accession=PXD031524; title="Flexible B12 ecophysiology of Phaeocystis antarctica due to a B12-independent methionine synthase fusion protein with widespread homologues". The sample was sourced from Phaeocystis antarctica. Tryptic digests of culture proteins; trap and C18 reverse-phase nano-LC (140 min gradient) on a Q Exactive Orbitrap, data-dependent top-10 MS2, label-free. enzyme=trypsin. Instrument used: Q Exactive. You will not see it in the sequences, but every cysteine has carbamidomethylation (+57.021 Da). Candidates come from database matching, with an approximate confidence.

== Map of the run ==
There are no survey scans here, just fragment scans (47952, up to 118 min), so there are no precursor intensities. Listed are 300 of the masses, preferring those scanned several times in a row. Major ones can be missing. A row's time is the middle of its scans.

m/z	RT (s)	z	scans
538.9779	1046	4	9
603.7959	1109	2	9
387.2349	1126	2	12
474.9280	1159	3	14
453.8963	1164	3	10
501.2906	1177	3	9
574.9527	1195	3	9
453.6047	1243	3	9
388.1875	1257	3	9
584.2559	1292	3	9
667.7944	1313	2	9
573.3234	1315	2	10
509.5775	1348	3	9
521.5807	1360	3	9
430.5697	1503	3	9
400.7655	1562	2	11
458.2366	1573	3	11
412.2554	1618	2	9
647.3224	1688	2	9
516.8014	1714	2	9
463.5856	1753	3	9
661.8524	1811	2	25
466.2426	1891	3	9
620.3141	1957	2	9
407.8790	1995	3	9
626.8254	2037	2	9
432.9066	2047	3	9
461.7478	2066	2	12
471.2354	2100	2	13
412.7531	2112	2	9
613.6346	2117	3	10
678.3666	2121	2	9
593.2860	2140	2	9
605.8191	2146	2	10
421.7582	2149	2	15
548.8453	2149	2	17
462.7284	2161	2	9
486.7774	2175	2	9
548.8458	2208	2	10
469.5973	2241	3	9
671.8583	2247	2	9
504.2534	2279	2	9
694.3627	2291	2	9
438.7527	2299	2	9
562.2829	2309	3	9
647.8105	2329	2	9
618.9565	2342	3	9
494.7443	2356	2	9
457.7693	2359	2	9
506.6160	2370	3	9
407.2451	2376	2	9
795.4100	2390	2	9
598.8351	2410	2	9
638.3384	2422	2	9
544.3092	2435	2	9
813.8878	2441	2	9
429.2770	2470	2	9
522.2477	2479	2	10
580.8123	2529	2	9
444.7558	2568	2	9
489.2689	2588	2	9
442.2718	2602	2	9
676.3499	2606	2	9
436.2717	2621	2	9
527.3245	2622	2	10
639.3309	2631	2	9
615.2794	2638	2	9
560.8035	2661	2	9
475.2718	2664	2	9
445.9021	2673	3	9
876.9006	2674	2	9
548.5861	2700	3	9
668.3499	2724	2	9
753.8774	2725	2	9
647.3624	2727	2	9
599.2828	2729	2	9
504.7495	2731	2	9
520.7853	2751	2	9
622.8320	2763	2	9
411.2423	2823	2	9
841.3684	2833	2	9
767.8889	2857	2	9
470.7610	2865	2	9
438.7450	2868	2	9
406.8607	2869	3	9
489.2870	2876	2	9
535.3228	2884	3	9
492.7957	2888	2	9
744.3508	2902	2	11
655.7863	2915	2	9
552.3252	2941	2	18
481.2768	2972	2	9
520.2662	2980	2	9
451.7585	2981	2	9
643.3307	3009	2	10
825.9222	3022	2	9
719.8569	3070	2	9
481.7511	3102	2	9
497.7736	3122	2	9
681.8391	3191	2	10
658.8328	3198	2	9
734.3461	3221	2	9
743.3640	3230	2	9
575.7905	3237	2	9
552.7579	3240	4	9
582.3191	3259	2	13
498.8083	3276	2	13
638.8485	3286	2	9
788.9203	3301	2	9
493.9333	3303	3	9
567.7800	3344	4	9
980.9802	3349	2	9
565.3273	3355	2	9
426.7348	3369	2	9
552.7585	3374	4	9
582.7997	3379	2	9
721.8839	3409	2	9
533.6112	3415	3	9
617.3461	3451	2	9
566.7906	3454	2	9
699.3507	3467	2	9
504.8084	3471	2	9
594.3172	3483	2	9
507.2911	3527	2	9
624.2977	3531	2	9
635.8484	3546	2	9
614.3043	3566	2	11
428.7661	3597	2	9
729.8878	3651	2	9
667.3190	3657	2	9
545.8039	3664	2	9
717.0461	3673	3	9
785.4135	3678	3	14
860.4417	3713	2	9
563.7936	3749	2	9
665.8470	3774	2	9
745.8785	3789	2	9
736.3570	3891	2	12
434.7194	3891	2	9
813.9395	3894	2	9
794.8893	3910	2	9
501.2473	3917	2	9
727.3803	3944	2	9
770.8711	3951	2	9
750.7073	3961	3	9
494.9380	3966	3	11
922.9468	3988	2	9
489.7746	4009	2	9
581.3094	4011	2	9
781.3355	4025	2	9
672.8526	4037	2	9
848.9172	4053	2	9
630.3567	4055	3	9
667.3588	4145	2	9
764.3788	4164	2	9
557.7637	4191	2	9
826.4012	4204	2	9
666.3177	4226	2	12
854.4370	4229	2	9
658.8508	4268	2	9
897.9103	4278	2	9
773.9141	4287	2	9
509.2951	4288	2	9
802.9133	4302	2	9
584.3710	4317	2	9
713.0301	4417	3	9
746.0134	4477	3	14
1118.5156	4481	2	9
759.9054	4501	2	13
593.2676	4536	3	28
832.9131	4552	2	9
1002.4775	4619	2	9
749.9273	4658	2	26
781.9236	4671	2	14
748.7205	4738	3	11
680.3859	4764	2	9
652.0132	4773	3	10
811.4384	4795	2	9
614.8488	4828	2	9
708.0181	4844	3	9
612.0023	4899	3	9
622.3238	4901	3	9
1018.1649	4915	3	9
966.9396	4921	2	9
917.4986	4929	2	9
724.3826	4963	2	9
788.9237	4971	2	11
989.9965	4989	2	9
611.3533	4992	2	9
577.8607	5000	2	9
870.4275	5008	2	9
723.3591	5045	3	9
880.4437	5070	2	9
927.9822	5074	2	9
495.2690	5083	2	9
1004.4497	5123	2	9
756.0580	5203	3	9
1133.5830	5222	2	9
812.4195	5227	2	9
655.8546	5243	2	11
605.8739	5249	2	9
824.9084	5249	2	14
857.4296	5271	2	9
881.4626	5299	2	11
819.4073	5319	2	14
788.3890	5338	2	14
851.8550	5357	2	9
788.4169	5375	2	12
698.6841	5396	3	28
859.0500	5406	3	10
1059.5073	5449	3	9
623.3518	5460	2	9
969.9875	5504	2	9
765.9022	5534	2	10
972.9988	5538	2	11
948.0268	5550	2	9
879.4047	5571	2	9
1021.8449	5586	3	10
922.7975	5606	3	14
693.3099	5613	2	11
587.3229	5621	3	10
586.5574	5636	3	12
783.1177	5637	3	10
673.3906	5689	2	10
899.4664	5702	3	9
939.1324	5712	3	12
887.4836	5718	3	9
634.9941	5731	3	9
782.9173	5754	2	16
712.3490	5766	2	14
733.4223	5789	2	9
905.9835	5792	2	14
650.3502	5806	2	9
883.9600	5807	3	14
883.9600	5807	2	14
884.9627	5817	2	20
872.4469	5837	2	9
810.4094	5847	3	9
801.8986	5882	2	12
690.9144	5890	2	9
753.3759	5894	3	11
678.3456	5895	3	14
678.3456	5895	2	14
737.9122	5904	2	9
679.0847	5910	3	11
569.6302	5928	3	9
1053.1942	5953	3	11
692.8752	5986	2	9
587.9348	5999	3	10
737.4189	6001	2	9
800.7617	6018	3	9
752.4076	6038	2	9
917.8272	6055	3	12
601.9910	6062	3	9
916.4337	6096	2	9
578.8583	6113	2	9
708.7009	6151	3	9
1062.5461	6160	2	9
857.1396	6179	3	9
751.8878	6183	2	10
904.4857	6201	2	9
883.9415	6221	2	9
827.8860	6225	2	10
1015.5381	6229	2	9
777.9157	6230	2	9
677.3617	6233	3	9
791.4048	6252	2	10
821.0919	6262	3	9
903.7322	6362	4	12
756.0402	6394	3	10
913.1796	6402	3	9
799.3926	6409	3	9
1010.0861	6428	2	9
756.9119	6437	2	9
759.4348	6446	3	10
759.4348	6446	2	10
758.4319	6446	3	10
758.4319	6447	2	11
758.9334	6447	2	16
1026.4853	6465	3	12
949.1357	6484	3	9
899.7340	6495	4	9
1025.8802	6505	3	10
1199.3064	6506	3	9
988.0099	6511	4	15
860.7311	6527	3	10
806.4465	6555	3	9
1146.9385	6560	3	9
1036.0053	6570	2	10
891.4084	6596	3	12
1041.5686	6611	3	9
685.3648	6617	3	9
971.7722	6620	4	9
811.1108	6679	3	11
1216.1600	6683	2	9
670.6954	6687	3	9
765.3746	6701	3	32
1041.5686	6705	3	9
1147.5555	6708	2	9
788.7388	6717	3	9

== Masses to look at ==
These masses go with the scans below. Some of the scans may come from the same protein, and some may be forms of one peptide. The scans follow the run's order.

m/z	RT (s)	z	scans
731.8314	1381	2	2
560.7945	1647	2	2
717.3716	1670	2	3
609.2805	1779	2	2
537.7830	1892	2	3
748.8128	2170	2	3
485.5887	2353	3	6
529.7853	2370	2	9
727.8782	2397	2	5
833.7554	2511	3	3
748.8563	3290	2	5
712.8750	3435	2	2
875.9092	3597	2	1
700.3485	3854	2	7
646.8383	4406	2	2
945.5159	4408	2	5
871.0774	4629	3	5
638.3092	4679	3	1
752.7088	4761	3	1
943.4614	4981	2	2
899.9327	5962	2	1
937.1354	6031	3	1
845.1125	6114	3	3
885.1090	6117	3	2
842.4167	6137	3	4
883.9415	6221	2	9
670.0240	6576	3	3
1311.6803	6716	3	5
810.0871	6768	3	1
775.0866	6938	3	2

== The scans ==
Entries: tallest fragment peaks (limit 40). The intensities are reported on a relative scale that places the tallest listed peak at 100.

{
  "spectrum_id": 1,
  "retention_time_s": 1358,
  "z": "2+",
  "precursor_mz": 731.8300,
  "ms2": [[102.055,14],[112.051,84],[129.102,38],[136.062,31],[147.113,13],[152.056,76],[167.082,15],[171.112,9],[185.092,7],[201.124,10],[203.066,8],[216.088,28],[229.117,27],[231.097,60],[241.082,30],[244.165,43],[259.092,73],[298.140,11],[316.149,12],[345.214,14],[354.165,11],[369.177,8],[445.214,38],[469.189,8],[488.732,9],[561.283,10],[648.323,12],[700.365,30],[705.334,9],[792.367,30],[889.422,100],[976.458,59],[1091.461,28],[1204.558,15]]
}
Putative IDs:
1) EELDSPSGSSETPK 99%
Peak identities: 147.113 (y1), 244.165 (y2), 345.214 (y3), 561.283 (y5), 648.323 (y6), 705.334 (y7), 792.367 (y8), 889.422 (y9), 445.214 (y9^2), 976.458 (y10), 488.732 (y10^2), 1204.558 (y12), 259.092 (b2), 129.102 (y1-H2O), 241.082 (b2-H2O), 354.165 (b3-H2O), 469.189 (b4-H2O), 102.055 (a1), 231.097 (a2), 167.082 (internal-SP-H2O), 185.092 (internal-SP), 201.124 (internal-LD-CO), 203.066 (internal-DS), 229.117 (internal-LD), 298.140 (internal-LDS-H2O), 316.149 (internal-LDS)

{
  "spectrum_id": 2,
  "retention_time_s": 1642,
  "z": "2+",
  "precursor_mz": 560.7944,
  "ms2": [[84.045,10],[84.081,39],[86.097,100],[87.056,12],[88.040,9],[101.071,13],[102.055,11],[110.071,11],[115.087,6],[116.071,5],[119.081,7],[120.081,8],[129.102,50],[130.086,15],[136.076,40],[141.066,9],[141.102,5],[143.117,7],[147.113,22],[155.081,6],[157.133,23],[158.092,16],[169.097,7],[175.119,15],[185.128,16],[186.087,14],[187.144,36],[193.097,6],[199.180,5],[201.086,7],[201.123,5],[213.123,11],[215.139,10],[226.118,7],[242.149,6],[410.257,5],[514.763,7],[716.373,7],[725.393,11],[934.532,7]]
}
Putative IDs: unassigned

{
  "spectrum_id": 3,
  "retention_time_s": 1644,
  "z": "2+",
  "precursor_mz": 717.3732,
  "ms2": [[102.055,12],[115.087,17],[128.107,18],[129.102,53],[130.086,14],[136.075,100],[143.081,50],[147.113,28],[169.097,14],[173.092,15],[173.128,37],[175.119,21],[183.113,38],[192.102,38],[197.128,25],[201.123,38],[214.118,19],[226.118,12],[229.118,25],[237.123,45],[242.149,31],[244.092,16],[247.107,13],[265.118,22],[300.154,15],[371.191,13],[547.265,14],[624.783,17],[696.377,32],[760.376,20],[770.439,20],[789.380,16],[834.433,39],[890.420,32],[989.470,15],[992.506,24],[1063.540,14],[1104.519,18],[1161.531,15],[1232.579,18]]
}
Putative IDs:
1) AAVEAGTPM[Oxidation]QTLTK 90%
Peak identities: 147.113 (y1), 834.433 (y7), 992.506 (y9), 1063.540 (y10), 143.081 (b2), 242.149 (b3), 371.191 (b4), 129.102 (y1-H2O), 130.086 (y1-NH3), 770.439 (y7-CH4SO), 115.087 (a2), 300.154 (internal-AVE), 102.055 (imm E)

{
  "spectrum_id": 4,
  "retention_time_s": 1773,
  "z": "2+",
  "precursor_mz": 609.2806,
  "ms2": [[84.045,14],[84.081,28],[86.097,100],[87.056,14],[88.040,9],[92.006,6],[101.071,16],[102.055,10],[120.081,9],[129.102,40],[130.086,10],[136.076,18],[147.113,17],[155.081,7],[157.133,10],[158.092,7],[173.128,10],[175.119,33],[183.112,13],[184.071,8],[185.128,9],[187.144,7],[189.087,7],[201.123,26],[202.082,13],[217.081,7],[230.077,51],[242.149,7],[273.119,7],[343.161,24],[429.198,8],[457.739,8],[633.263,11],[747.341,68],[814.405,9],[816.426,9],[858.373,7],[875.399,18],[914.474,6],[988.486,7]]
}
Putative IDs:
1) NDIQPW[Dioxidation]QER 85%
Peak identities: 175.119 (y1), 747.341 (y5), 875.399 (y6), 988.486 (y7), 230.077 (b2), 343.161 (b3), 158.092 (y1-NH3), 633.263 (y4-NH3), 858.373 (y6-NH3), 429.198 (y6-H2O^2), 87.056 (a1), 202.082 (a2), 242.149 (internal-IQ), 84.045 (imm E-H2O), 86.097 (imm L/I), 88.040 (imm D), 101.071 (imm Q), 102.055 (imm E)

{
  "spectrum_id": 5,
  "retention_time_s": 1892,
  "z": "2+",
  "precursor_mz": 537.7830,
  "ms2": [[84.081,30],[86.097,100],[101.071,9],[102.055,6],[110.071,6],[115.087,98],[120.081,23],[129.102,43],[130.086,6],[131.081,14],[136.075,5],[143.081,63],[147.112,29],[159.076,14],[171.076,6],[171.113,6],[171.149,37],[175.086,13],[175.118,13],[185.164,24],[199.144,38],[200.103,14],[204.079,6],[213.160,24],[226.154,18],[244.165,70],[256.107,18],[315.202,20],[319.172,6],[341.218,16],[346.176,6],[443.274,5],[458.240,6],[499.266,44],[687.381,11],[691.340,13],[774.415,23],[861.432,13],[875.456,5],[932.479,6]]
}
Putative IDs:
1) AAGTSGLW[Oxidation]APK 70%
Peak identities: 147.112 (y1), 244.165 (y2), 315.202 (y3), 687.381 (y6), 774.415 (y7), 875.456 (y8), 932.479 (y9), 143.081 (b2), 200.103 (b3), 129.102 (y1-H2O), 130.086 (y1-NH3), 226.154 (y2-H2O), 499.266 (y4-H2O), 115.087 (a2), 131.081 (internal-GT-CO), 159.076 (internal-GT), 171.113 (internal-GL), 84.081 (imm K-NH3), 86.097 (imm L/I)

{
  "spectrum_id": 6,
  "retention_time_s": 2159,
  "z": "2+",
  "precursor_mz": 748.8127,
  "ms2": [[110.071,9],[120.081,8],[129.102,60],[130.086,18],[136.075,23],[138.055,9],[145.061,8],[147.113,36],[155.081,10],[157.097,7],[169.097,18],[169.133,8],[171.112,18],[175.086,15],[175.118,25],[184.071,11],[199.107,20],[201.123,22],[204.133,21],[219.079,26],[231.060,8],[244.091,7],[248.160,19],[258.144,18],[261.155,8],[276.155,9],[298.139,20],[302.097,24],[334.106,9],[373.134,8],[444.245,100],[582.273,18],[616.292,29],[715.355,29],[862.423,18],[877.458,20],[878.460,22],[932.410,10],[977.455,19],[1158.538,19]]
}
Putative IDs:
1) DGEAM[Oxidation]DFVGDPAEK 99%
Peak identities: 147.113 (y1), 276.155 (y2), 444.245 (y4), 616.292 (y6), 715.355 (y7), 862.423 (y8), 977.455 (y9), 302.097 (b3), 373.134 (b4), 129.102 (y1-H2O), 130.086 (y1-NH3), 258.144 (y2-H2O), 145.061 (a2), 157.097 (internal-VG), 169.097 (internal-PA), 219.079 (internal-AM[Oxidation]), 298.139 (internal-PAE), 334.106 (internal-AM[Oxidation]D), 120.081 (imm F)

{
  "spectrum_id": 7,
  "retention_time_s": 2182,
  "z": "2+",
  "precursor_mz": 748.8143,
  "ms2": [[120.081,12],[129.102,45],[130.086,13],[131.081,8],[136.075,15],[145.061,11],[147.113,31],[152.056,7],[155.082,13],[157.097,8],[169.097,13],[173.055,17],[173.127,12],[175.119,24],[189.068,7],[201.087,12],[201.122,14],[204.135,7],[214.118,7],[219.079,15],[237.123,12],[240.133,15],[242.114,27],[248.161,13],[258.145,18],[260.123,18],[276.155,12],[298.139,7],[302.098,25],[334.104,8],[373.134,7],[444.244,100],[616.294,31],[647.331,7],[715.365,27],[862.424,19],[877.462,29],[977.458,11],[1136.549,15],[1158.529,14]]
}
Same precursor as scan 6 and at about the same time. The peaks in common include that scan's b4, y1, y2, y4, y6, y7, y8 and y9.
Putative IDs:
1) DGEAM[Oxidation]DFVGDPAEK 99%
Peak identities: 147.113 (y1), 276.155 (y2), 444.244 (y4), 616.294 (y6), 715.365 (y7), 862.424 (y8), 977.458 (y9), 173.055 (b2), 302.098 (b3), 373.134 (b4), 129.102 (y1-H2O), 130.086 (y1-NH3), 258.145 (y2-H2O), 145.061 (a2), 157.097 (internal-VG), 169.097 (internal-PA), 201.087 (internal-EA), 219.079 (internal-AM[Oxidation]), 298.139 (internal-PAE), 334.104 (internal-AM[Oxidation]D), 120.081 (imm F)

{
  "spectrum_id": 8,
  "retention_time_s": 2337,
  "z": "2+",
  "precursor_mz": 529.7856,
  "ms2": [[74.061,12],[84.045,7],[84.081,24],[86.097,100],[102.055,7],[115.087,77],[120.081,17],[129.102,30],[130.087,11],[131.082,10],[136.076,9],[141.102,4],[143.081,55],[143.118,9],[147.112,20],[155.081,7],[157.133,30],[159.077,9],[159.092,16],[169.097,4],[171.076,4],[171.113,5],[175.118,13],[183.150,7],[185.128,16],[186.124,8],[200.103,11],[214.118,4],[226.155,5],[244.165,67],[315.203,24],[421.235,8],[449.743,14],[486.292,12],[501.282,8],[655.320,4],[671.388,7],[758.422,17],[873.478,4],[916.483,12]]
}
Putative IDs:
1) AAGTSGLWAPK 99%
Peak identities: 147.112 (y1), 244.165 (y2), 315.203 (y3), 501.282 (y4), 671.388 (y6), 758.422 (y7), 916.483 (y9), 143.081 (b2), 200.103 (b3), 129.102 (y1-H2O), 130.087 (y1-NH3), 226.155 (y2-H2O), 421.235 (y8-H2O^2), 449.743 (y9-H2O^2), 115.087 (a2), 131.082 (internal-GT-CO), 141.102 (internal-AP-CO), 143.118 (internal-GL-CO), 159.077 (internal-GT), 169.097 (internal-AP), 171.113 (internal-GL), 74.061 (imm T), 84.081 (imm K-NH3), 86.097 (imm L/I), 159.092 (imm W)

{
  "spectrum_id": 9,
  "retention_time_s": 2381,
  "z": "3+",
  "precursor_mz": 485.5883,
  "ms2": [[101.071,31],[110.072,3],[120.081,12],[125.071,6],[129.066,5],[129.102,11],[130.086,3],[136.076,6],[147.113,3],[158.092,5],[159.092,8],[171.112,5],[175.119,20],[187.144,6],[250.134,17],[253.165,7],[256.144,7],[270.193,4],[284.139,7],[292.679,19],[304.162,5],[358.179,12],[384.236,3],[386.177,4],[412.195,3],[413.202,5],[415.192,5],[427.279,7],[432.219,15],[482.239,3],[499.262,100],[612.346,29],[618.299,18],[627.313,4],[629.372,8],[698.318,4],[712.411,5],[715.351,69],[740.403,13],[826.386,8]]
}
Putative IDs:
1) IRNDIQPWQER 99%
Peak identities: 175.119 (y1), 304.162 (y2), 432.219 (y3), 618.299 (y4), 715.351 (y5), 358.179 (y5^2), 270.193 (b2), 384.236 (b3), 499.262 (b4), 250.134 (b4^2), 612.346 (b5), 740.403 (b6), 158.092 (y1-NH3), 415.192 (y3-NH3), 698.318 (y5-NH3), 826.386 (y6-NH3), 413.202 (y6-H2O^2), 253.165 (b2-NH3), 482.239 (b4-NH3), 712.411 (a6), 256.144 (internal-PW-CO), 284.139 (internal-PW), 386.177 (internal-RND), 412.195 (internal-QPW), 101.071 (imm Q), 159.092 (imm W)

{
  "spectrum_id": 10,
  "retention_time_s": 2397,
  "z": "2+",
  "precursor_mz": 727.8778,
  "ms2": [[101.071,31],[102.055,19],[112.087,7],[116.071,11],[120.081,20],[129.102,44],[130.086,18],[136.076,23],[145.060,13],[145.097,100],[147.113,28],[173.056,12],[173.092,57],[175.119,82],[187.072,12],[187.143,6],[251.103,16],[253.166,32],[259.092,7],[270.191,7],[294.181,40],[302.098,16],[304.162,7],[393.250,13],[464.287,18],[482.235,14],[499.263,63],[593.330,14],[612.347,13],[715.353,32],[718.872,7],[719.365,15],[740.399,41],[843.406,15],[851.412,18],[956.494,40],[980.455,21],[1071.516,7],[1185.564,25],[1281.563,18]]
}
Same neutral mass as scan 9, in a different charge state and at about the same time. The peaks in common include scan 9's b2, b4, b5, b6, y1, y2 and y5.
Putative IDs:
1) IRNDIQPWQER 99%
Peak identities: 175.119 (y1), 304.162 (y2), 715.353 (y5), 843.406 (y6), 956.494 (y7), 1071.516 (y8), 1185.564 (y9), 270.191 (b2), 499.263 (b4), 612.347 (b5), 740.399 (b6), 253.166 (b2-NH3), 482.235 (b4-NH3), 718.872 (p-H2O^2), 719.365 (p-NH3^2), 101.071 (imm Q), 102.055 (imm E), 112.087 (imm R-NH3)

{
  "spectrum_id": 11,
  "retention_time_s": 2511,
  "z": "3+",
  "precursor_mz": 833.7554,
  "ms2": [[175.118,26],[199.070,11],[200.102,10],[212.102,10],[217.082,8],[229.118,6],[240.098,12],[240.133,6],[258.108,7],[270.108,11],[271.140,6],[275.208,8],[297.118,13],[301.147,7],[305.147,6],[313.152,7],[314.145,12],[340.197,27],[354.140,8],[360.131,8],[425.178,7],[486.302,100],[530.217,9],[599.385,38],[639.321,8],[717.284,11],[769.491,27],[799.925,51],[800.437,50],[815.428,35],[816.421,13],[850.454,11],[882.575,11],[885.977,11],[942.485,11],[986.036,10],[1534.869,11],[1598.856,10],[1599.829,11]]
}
Putative IDs:
1) ASEQNAQATPSQM[Oxidation]EQLGLLPNKK 90%
Peak identities: 275.208 (y2), 486.302 (y4), 599.385 (y5), 769.491 (y7), 882.575 (y8), 1598.856 (y14), 799.925 (y14^2), 850.454 (y15^2), 885.977 (y16^2), 530.217 (b5), 270.108 (b3-H2O), 199.070 (internal-SE-H2O), 200.102 (internal-AQ), 212.102 (internal-PN), 217.082 (internal-SE), 240.098 (internal-EQ-H2O), 258.108 (internal-EQ), 271.140 (internal-AQA), 313.152 (internal-PSQ), 314.145 (internal-QNA), 340.197 (internal-PNK), 717.284 (internal-PSQM[Oxidation]EQ)

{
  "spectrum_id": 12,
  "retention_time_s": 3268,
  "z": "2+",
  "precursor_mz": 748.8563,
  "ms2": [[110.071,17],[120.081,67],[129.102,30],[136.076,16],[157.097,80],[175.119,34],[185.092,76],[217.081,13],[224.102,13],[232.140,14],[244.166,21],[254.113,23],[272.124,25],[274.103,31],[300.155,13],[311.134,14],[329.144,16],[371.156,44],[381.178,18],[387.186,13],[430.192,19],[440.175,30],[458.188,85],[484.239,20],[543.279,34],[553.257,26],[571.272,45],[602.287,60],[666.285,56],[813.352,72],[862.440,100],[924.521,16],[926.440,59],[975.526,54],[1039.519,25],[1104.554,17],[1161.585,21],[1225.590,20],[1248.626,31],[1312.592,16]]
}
Putative IDs:
1) SPSGEIIFGGETM[Oxidation]R 99%
Peak identities: 175.119 (y1), 666.285 (y6), 813.352 (y7), 926.440 (y8), 1039.519 (y9), 1225.590 (y11), 185.092 (b2), 272.124 (b3), 329.144 (b4), 458.188 (b5), 571.272 (b6), 602.287 (y6-CH4SO), 862.440 (y8-CH4SO), 975.526 (y9-CH4SO), 1161.585 (y11-CH4SO), 1248.626 (y12-CH4SO), 254.113 (b3-H2O), 311.134 (b4-H2O), 440.175 (b5-H2O), 553.257 (b6-H2O), 157.097 (a2), 430.192 (a5), 543.279 (a6), 274.103 (internal-SGE), 300.155 (internal-GEI), 371.156 (internal-PSGE), 387.186 (internal-SGEI), 484.239 (internal-PSGEI), 120.081 (imm F)

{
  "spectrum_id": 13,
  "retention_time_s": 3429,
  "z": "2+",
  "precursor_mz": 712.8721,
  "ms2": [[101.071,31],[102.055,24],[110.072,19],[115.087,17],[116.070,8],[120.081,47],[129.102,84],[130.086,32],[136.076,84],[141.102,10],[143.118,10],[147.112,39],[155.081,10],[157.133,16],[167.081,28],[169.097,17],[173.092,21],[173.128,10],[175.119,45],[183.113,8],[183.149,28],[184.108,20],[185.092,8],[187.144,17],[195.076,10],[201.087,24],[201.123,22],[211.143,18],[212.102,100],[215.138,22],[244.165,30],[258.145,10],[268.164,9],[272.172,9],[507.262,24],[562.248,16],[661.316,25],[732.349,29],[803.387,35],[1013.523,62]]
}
Putative IDs:
1) LSPNPLAAVDDQGK 98%
Peak identities: 147.112 (y1), 562.248 (y5), 661.316 (y6), 732.349 (y7), 803.387 (y8), 1013.523 (y10), 507.262 (y10^2), 201.123 (b2), 129.102 (y1-H2O), 130.086 (y1-NH3), 183.113 (b2-H2O), 173.128 (a2), 101.071 (imm Q)

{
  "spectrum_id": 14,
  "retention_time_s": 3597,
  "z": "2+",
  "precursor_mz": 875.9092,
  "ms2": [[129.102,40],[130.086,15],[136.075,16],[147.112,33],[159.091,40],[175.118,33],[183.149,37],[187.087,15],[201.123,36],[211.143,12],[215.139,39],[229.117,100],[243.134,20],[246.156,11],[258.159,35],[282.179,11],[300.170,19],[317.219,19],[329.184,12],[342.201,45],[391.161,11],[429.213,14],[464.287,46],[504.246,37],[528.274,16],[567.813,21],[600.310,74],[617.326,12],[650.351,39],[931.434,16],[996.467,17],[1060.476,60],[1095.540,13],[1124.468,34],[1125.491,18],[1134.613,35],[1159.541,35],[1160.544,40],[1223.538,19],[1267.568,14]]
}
Putative IDs:
1) VELWVEM[Oxidation]M[Oxidation]TPQEAR 99%
Peak identities: 175.118 (y1), 246.156 (y2), 600.310 (y5), 1124.468 (y9), 1223.538 (y10), 229.117 (b2), 342.201 (b3), 528.274 (b4), 1060.476 (y9-CH4SO), 1159.541 (y10-CH4SO), 201.123 (a2), 429.213 (internal-ELW), 159.091 (imm W), 1160.544 (y10-CH4SO iso1)

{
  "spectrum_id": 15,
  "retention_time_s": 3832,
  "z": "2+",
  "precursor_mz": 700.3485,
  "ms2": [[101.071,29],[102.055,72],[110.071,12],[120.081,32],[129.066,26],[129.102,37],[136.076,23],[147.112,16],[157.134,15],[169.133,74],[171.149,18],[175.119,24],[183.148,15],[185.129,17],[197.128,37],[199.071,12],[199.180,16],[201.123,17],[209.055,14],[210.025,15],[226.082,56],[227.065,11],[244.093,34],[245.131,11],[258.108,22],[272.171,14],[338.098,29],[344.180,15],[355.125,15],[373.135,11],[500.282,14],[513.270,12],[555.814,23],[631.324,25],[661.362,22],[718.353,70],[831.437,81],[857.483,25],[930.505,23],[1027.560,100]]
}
Putative IDs:
1) ENEPVLSMRPLD 99%
Peak identities: 344.180 (y3), 500.282 (y4), 631.324 (y5), 718.353 (y6), 831.437 (y7), 930.505 (y8), 1027.560 (y9), 244.093 (b2), 373.135 (b3), 226.082 (b2-H2O), 227.065 (b2-NH3), 355.125 (b3-H2O), 102.055 (a1), 169.133 (internal-PV-CO), 197.128 (internal-PV), 201.123 (internal-LS)

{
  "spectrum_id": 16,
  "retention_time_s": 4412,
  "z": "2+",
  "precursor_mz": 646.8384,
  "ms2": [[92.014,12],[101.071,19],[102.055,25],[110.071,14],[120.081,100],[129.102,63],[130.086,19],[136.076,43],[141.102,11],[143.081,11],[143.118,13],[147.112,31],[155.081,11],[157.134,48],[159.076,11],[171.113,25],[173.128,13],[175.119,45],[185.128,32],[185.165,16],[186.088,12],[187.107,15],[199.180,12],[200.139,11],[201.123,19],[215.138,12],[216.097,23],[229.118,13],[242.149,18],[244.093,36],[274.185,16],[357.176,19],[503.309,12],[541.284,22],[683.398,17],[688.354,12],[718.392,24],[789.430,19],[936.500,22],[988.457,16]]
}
Putative IDs:
1) NELFAPTMTLR 99%
Peak identities: 175.119 (y1), 718.392 (y6), 789.430 (y7), 936.500 (y8), 244.093 (b2), 357.176 (b3), 216.097 (a2), 102.055 (imm E), 120.081 (imm F)

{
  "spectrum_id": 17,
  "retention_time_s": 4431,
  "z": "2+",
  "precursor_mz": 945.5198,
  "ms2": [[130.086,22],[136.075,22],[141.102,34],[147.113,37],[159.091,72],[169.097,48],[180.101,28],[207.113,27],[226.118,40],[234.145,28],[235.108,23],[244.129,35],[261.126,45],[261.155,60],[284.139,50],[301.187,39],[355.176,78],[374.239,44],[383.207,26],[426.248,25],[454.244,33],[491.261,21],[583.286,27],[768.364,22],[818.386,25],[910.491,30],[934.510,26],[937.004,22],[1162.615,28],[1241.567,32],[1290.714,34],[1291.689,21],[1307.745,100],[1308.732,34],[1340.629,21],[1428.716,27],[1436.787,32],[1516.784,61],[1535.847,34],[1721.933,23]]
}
Putative IDs:
1) APWVEPLR[Methyl]GPNGLDLNK 20%
2) APWVEPLRGPNGLD[Methyl]LNK 15%
The peaks do not settle the modification site.
Peak identities (first sequence): 147.113 (y1), 261.155 (y2), 374.239 (y3), 1307.745 (y12), 1436.787 (y13), 1535.847 (y14), 1721.933 (y15), 169.097 (b2), 355.176 (b3), 454.244 (b4), 583.286 (b5), 1516.784 (b14), 130.086 (y1-NH3), 244.129 (y2-NH3), 1290.714 (y12-NH3), 141.102 (a2), 426.248 (a4), 937.004 (p-NH3^2), 284.139 (internal-PW), 383.207 (internal-PWV), 159.091 (imm W)

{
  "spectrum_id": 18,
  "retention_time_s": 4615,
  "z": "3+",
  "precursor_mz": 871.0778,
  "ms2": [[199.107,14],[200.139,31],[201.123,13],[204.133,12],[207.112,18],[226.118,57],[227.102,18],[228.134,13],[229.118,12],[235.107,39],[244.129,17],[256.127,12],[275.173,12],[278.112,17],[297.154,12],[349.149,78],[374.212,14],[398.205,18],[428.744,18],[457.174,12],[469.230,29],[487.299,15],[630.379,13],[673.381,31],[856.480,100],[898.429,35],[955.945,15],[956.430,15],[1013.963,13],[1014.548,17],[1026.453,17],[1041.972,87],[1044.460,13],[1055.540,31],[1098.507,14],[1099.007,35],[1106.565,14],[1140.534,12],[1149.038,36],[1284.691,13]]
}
Putative IDs:
1) AYNLPPM[Oxidation]DLNGSTDSYPEIELAGK 90%
Peak identities: 204.133 (y2), 275.173 (y3), 630.379 (y6), 856.480 (y8), 428.744 (y8^2), 1106.565 (y10), 235.107 (b2), 349.149 (b3), 207.112 (a2), 457.174 (internal-PPM[Oxidation]D), 469.230 (internal-PEIE)

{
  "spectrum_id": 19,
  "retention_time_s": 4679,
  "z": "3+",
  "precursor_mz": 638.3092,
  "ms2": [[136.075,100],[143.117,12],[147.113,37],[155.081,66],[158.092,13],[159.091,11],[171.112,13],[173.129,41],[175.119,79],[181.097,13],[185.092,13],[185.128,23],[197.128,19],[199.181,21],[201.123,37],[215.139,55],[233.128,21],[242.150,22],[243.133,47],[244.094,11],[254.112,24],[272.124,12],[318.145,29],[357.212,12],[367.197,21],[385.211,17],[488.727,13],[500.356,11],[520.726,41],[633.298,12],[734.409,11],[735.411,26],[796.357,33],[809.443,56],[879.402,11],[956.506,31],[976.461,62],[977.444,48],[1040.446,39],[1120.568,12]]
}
Putative IDs:
1) LEFPSSIVPM[Oxidation]YQNTDR 90%
Peak identities: 175.119 (y1), 633.298 (y5), 796.357 (y6), 1040.446 (y8), 520.726 (y8^2), 243.133 (b2), 158.092 (y1-NH3), 488.727 (y8-CH4SO^2), 215.139 (a2), 254.112 (internal-PSS-H2O), 272.124 (internal-PSS), 136.075 (imm Y)

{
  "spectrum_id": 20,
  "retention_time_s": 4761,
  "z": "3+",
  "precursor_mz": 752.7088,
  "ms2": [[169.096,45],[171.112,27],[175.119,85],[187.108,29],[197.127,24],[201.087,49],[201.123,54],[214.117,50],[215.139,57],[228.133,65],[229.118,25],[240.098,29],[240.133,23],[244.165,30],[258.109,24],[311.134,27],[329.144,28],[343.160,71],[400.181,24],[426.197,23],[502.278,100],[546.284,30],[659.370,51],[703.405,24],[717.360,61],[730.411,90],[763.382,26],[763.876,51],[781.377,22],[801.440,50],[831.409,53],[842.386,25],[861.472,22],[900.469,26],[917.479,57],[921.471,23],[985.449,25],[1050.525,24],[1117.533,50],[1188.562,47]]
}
Putative IDs:
1) AAAETAAAEQAAAAEQAAIDAAAAK 90%
Peak identities: 546.284 (y6), 659.370 (y7), 730.411 (y8), 801.440 (y9), 214.117 (b3), 343.160 (b4), 985.449 (b11), 201.123 (y2-NH3), 426.197 (b5-H2O), 258.109 (internal-DAA), 311.134 (internal-AEQ-H2O), 329.144 (internal-AEQ), 400.181 (internal-AAEQ)

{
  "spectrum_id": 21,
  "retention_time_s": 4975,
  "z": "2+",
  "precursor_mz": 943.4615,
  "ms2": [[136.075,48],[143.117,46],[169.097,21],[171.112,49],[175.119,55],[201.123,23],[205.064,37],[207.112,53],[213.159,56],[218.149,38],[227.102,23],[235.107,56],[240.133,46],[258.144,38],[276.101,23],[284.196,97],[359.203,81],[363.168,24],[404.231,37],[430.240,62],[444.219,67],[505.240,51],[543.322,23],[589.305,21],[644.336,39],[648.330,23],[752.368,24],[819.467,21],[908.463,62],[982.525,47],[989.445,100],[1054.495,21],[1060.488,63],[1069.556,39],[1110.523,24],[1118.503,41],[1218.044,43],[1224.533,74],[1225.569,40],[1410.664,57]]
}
Putative IDs:
1) GISFASVNSDGVYNAWAK 99%
Peak identities: 218.149 (y2), 404.231 (y3), 589.305 (y5), 752.368 (y6), 908.463 (y8), 1110.523 (y10), 1410.664 (y13), 171.112 (b2), 258.144 (b3), 201.123 (y2-NH3), 240.133 (b3-H2O), 644.336 (b7-H2O), 143.117 (a2), 136.075 (imm Y)

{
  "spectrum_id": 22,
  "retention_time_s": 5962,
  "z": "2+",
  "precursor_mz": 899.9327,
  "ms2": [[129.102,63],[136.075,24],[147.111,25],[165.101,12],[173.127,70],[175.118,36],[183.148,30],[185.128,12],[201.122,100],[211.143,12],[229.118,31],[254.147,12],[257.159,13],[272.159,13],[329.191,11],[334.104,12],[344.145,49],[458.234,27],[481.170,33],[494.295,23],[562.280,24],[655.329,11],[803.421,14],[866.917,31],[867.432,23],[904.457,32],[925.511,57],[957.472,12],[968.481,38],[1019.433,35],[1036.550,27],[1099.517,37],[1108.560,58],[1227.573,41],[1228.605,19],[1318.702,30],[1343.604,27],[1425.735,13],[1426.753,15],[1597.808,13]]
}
Putative IDs:
1) FW[Dioxidation]DPLGFTGALSAEQK 40%
Peak identities: 147.111 (y1), 562.280 (y5), 803.421 (y8), 904.457 (y9), 1108.560 (y11), 1318.702 (y13), 481.170 (b3), 129.102 (y1-H2O), 257.159 (y2-H2O)

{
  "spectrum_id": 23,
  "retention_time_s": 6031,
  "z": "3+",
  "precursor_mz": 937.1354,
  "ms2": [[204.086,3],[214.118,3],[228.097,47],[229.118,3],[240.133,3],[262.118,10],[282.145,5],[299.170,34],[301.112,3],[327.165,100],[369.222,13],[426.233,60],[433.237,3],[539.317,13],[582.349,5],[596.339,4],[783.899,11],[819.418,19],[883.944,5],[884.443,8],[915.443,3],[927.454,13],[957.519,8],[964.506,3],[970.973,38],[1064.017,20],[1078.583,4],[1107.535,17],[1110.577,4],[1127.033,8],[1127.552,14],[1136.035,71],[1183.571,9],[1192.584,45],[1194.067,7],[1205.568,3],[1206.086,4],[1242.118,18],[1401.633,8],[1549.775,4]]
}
Putative IDs:
1) [Acetyl]-ANVVLGSWSSEAPFSAAEVGPEGRPPR 99%
Peak identities: 369.222 (y3), 582.349 (y5), 433.237 (y8^2), 783.899 (y15^2), 819.418 (y16^2), 883.944 (y17^2), 927.454 (y18^2), 970.973 (y19^2), 1064.017 (y20^2), 1107.535 (y21^2), 1136.035 (y22^2), 1192.584 (y23^2), 1242.118 (y24^2), 228.097 (b2), 327.165 (b3), 426.233 (b4), 539.317 (b5), 596.339 (b6), 1549.775 (y15-NH3), 1127.033 (y22-H2O^2), 1183.571 (y23-H2O^2), 299.170 (a3), 214.118 (internal-NV), 229.118 (internal-EV), 884.443 (y17^2 iso1)

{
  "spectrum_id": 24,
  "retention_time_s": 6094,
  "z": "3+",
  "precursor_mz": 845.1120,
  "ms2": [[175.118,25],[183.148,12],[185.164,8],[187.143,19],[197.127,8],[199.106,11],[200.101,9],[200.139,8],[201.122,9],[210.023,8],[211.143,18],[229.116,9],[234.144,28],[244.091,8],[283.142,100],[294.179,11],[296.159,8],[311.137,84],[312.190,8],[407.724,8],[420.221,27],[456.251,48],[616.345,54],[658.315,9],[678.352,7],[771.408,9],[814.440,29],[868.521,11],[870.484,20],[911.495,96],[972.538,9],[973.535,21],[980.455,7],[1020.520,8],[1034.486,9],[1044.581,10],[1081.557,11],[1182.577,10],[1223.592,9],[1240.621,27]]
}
Putative IDs:
1) FYLPLTQAM[Oxidation]LVGGNTPPTPVWSK 90%
Peak identities: 234.144 (y2), 420.221 (y3), 616.345 (y5), 814.440 (y7), 407.724 (y7^2), 911.495 (y8), 456.251 (y8^2), 1240.621 (y12), 311.137 (b2), 1223.592 (y12-NH3), 283.142 (a2), 183.148 (internal-LP-CO), 197.127 (internal-PV), 199.106 (internal-TP), 200.101 (internal-QA), 211.143 (internal-LP), 294.179 (internal-PLT-H2O), 296.159 (internal-TPP), 312.190 (internal-PLT), 658.315 (internal-PLTQAM[Oxidation]), 678.352 (internal-PPTPVW)

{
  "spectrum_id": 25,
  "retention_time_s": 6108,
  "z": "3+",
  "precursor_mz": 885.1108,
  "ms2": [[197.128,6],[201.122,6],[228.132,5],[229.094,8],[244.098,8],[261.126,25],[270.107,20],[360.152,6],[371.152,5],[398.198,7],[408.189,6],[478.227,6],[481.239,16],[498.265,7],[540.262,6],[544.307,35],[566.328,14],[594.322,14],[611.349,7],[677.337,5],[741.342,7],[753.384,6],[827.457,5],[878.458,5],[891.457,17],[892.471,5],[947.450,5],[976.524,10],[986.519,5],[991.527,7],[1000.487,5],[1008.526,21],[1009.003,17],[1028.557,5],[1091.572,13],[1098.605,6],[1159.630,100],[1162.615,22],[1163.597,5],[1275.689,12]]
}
Putative IDs:
1) LM[Oxidation]FETPGDVSGEVLATVTM[Oxidation]VPDGKK 90%
Peak identities: 544.307 (y5), 891.457 (y8), 1091.572 (y10), 1162.615 (y11), 1275.689 (y12), 1008.526 (y20^2), 261.126 (b2), 408.189 (b3), 827.457 (y8-CH4SO), 1098.605 (y11-CH4SO), 197.128 (b2-CH4SO), 270.107 (internal-PGD), 371.152 (internal-TPGD)

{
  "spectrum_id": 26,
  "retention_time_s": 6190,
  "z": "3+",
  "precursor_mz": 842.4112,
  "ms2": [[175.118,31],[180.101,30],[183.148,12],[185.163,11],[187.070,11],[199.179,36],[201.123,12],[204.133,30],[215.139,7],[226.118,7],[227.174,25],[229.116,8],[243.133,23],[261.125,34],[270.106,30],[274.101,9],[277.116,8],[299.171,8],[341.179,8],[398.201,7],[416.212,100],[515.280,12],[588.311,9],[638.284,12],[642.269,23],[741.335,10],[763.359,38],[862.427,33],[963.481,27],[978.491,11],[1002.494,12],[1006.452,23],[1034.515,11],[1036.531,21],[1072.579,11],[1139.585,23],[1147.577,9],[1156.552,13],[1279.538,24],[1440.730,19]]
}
Relative to scan 25, this peptide measures about 128.10 Da lighter. Recurring here: scan 25's b2. Moved by the same mass: scan 25's y5 to 416.212 (y4 here), y8 to 763.359 (y7 here), y10 to 963.481 (y9 here), y11 to 1034.515 (y10 here).
Putative IDs:
1) LM[Oxidation]FETPGDVSGEVLATVTM[Oxidation]VPDGK 90%
Peak identities: 204.133 (y2), 416.212 (y4), 515.280 (y5), 763.359 (y7), 862.427 (y8), 963.481 (y9), 1034.515 (y10), 261.125 (b2), 638.284 (b5), 1006.452 (b9), 1279.538 (b12), 398.201 (y4-H2O), 187.070 (internal-GE), 201.123 (internal-TV), 229.116 (internal-EV), 270.106 (internal-PGD), 274.101 (internal-SGE), 277.116 (internal-FE)

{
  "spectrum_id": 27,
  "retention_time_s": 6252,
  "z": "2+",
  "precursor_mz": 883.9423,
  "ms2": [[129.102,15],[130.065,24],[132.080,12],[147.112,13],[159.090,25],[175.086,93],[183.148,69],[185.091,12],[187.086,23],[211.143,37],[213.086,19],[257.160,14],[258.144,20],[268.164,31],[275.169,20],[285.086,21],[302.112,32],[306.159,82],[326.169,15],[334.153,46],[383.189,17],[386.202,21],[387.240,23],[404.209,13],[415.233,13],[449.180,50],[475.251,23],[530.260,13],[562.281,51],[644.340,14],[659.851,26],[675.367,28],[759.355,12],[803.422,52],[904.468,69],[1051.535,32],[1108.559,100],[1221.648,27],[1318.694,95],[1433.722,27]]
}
Putative IDs:
1) FWDPLGFTGALSAEQK 99%
Peak identities: 147.112 (y1), 275.169 (y2), 404.209 (y3), 475.251 (y4), 562.281 (y5), 675.367 (y6), 803.422 (y8), 904.468 (y9), 1051.535 (y10), 1108.559 (y11), 1221.648 (y12), 1318.694 (y13), 659.851 (y13^2), 1433.722 (y14), 334.153 (b2), 449.180 (b3), 129.102 (y1-H2O), 257.160 (y2-H2O), 258.144 (y2-NH3), 386.202 (y3-H2O), 306.159 (a2), 183.148 (internal-PL-CO), 185.091 (internal-DP-CO), 211.143 (internal-PL), 213.086 (internal-DP), 268.164 (internal-PLG), 302.112 (internal-WD), 326.169 (internal-DPL), 383.189 (internal-DPLG), 415.233 (internal-PLGF), 159.090 (imm W)

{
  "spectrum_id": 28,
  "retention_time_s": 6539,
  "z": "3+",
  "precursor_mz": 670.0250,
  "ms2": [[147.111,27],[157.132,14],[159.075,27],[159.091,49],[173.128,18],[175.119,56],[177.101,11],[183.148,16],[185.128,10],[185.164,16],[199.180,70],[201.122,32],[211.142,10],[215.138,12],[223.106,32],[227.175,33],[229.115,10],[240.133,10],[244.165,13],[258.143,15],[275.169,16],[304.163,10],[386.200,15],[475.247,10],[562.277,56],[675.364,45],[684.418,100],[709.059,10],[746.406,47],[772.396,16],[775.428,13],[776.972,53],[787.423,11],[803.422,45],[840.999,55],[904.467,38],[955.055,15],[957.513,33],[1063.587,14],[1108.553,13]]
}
Compared with scan 27, this peptide measures about 241.18 Da heavier. The peaks in common include scan 27's y1, y2, y4, y5, y6, y8, y9 and y11.
Putative IDs:
1) IKFWDPLGFTGALSAEQK 99%
Peak identities: 147.111 (y1), 275.169 (y2), 475.247 (y4), 562.277 (y5), 675.364 (y6), 746.406 (y7), 803.422 (y8), 904.467 (y9), 1108.553 (y11), 957.513 (b8), 258.143 (y2-NH3), 386.200 (y3-H2O), 159.091 (imm W)

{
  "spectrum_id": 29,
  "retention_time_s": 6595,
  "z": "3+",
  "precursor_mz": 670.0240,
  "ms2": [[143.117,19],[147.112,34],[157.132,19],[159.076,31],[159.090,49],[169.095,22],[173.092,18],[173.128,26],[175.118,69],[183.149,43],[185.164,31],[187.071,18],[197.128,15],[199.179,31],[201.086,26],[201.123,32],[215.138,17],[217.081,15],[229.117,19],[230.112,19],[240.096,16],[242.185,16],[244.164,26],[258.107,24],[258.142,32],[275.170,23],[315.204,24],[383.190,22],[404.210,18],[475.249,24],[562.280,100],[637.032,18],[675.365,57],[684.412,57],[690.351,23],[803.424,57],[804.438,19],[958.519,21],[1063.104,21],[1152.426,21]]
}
The same precursor as scan 28. Recurring here: that scan's y1, y2, y4, y5, y6 and y8.
Putative IDs:
1) IKFWDPLGFTGALSAEQK 99%
Peak identities: 147.112 (y1), 275.170 (y2), 404.210 (y3), 475.249 (y4), 562.280 (y5), 675.365 (y6), 803.424 (y8), 242.185 (b2), 690.351 (b5), 258.142 (y2-NH3), 230.112 (internal-TGA), 383.190 (internal-DPLG), 159.090 (imm W)

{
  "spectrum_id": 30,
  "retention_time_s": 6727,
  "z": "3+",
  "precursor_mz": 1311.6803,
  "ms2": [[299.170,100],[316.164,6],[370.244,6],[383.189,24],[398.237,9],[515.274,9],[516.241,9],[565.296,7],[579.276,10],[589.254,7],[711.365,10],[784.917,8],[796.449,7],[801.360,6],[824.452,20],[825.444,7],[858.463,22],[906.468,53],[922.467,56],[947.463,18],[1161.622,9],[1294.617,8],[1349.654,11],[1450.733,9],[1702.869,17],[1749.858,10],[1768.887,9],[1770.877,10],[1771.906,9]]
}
Putative IDs: no confident match

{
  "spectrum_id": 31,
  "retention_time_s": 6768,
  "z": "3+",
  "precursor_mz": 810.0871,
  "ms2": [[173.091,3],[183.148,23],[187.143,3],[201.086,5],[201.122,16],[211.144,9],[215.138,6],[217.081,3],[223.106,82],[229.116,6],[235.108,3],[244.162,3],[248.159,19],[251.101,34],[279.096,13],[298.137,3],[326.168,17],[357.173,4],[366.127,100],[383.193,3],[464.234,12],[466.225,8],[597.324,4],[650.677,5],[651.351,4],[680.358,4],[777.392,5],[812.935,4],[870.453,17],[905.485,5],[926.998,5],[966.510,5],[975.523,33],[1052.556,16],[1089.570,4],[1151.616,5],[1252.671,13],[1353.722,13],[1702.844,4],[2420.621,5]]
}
Putative IDs:
1) SYDLPIDGTLTTVFKDVVTDTK 99%
Peak identities: 248.159 (y2), 464.234 (y4), 777.392 (y7), 905.485 (y8), 1052.556 (y9), 1151.616 (y10), 1252.671 (y11), 1353.722 (y12), 812.935 (y15^2), 870.453 (y16^2), 926.998 (y17^2), 975.523 (y18^2), 1089.570 (y20^2), 251.101 (b2), 366.127 (b3), 173.091 (y3-H2O^2), 966.510 (y18-H2O^2), 223.106 (a2), 183.148 (internal-LP-CO), 187.143 (internal-TL-CO), 201.122 (internal-TV), 211.144 (internal-LP), 215.138 (internal-TL), 217.081 (internal-TD), 229.116 (internal-DL), 279.096 (internal-YD), 326.168 (internal-DLP), 383.193 (internal-PIDG), 597.324 (internal-PIDGTL)

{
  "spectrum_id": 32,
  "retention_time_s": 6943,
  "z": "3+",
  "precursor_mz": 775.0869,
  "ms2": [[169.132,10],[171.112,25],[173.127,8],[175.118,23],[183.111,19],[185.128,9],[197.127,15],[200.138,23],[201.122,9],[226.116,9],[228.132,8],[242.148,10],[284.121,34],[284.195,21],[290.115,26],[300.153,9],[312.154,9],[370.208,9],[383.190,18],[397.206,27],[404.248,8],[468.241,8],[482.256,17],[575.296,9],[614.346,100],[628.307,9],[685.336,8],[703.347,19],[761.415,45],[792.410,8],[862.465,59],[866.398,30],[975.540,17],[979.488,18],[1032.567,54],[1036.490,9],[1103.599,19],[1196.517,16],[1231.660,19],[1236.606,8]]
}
Putative IDs: none found

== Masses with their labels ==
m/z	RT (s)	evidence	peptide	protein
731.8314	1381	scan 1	EELDSPSGSSETPK	Protein xylosyltransferase (A0A7S0NES4)
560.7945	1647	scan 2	unlabelled	-
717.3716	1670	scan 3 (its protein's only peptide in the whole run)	AAVEAGTPM[Oxidation]QTLTK	anthranilate phosphoribosyltransferase (A0A7S0HR39) (rests on one peptide)
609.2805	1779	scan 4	NDIQPW[Dioxidation]QER	psbC
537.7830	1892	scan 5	AAGTSGLW[Oxidation]APK (uncertain)	Uncharacterized protein (A0A7S0HJ62), if the peptide is right
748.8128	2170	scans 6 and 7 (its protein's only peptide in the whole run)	DGEAM[Oxidation]DFVGDPAEK	protein disulfide-isomerase (A0A7S0H903) (rests on one peptide)
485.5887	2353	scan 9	IRNDIQPWQER	psbC
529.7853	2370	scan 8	AAGTSGLWAPK	Uncharacterized protein (A0A7S0HJ62)
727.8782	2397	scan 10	IRNDIQPWQER	psbC
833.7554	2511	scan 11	ASEQNAQATPSQM[Oxidation]EQLGLLPNKK	monogalactosyldiacylglycerol synthase (A0A7S0HC90)
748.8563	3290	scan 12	SPSGEIIFGGETM[Oxidation]R	psbC
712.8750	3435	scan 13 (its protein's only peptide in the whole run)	LSPNPLAAVDDQGK	Uncharacterized protein (A0A7S0EVN4) (rests on one peptide)
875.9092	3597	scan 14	VELWVEM[Oxidation]M[Oxidation]TPQEAR	C2 domain-containing protein (A0A7S0HGU0)
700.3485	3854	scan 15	ENEPVLSMRPLD	psbC
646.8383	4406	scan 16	NELFAPTMTLR	C2 domain-containing protein (A0A7S0HGU0)
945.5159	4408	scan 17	APWVEPLR[Methyl]GPNGLDLNK (only a guess)	psbC, if the peptide is right
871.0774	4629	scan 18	AYNLPPM[Oxidation]DLNGSTDSYPEIELAGK	C2 domain-containing protein (A0A7S0HGU0)
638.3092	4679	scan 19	LEFPSSIVPM[Oxidation]YQNTDR	C2 domain-containing protein (A0A7S0HGU0)
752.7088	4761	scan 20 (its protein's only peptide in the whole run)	AAAETAAAEQAAAAEQAAIDAAAAK	Uncharacterized protein (A0A7S0NDP3) (rests on one peptide)
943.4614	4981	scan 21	GISFASVNSDGVYNAWAK	Uncharacterized protein (A0A7S0HJ62)
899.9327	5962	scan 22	FW[Dioxidation]DPLGFTGALSAEQK (only a guess)	Uncharacterized protein (A0A7S0HJ62), if the peptide is right
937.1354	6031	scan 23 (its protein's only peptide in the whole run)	[Acetyl]-ANVVLGSWSSEAPFSAAEVGPEGRPPR	NADH dehydrogenase [ubiquinone] 1 alpha subcomplex subunit 8 (A0A7S0HH60) (rests on one peptide)
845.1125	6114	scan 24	FYLPLTQAM[Oxidation]LVGGNTPPTPVWSK	C2 domain-containing protein (A0A7S0HGU0)
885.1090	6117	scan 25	LM[Oxidation]FETPGDVSGEVLATVTM[Oxidation]VPDGKK	C2 domain-containing protein (A0A7S0HGU0)
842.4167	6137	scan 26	LM[Oxidation]FETPGDVSGEVLATVTM[Oxidation]VPDGK	C2 domain-containing protein (A0A7S0HGU0)
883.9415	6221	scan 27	FWDPLGFTGALSAEQK	Uncharacterized protein (A0A7S0HJ62)
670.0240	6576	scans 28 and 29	IKFWDPLGFTGALSAEQK	Uncharacterized protein (A0A7S0HJ62)
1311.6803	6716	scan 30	unlabelled	-
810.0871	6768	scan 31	SYDLPIDGTLTTVFKDVVTDTK	C2 domain-containing protein (A0A7S0HGU0)
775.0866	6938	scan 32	unlabelled	-

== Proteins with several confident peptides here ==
- Scans 4, 9, 10, 12 and 15: 4 peptides of Photosystem II CP43 reaction center protein (psbC, G9FIC1). These scans cover residues 342-355, 378-388 and 460-471 of its 471 residues. Scan 17 may belong here too.
- Scans 8, 21, 27, 28 and 29: 4 peptides of Uncharacterized protein (PANT1444_LOCUS8826, A0A7S0HJ62). These scans cover residues 84-101 and 145-173 of its 187 residues. Scans 5 and 22 may belong here too.
- Scans 14, 16, 18, 19, 24, 25, 26 and 31: 8 peptides of C2 domain-containing protein (PANT1444_LOCUS6956, A0A7S0HGU0). These scans cover residues 80-95, 401-422, 713-760, 853-863, 1041-1064 and 1154-1167 of its 1449 residues.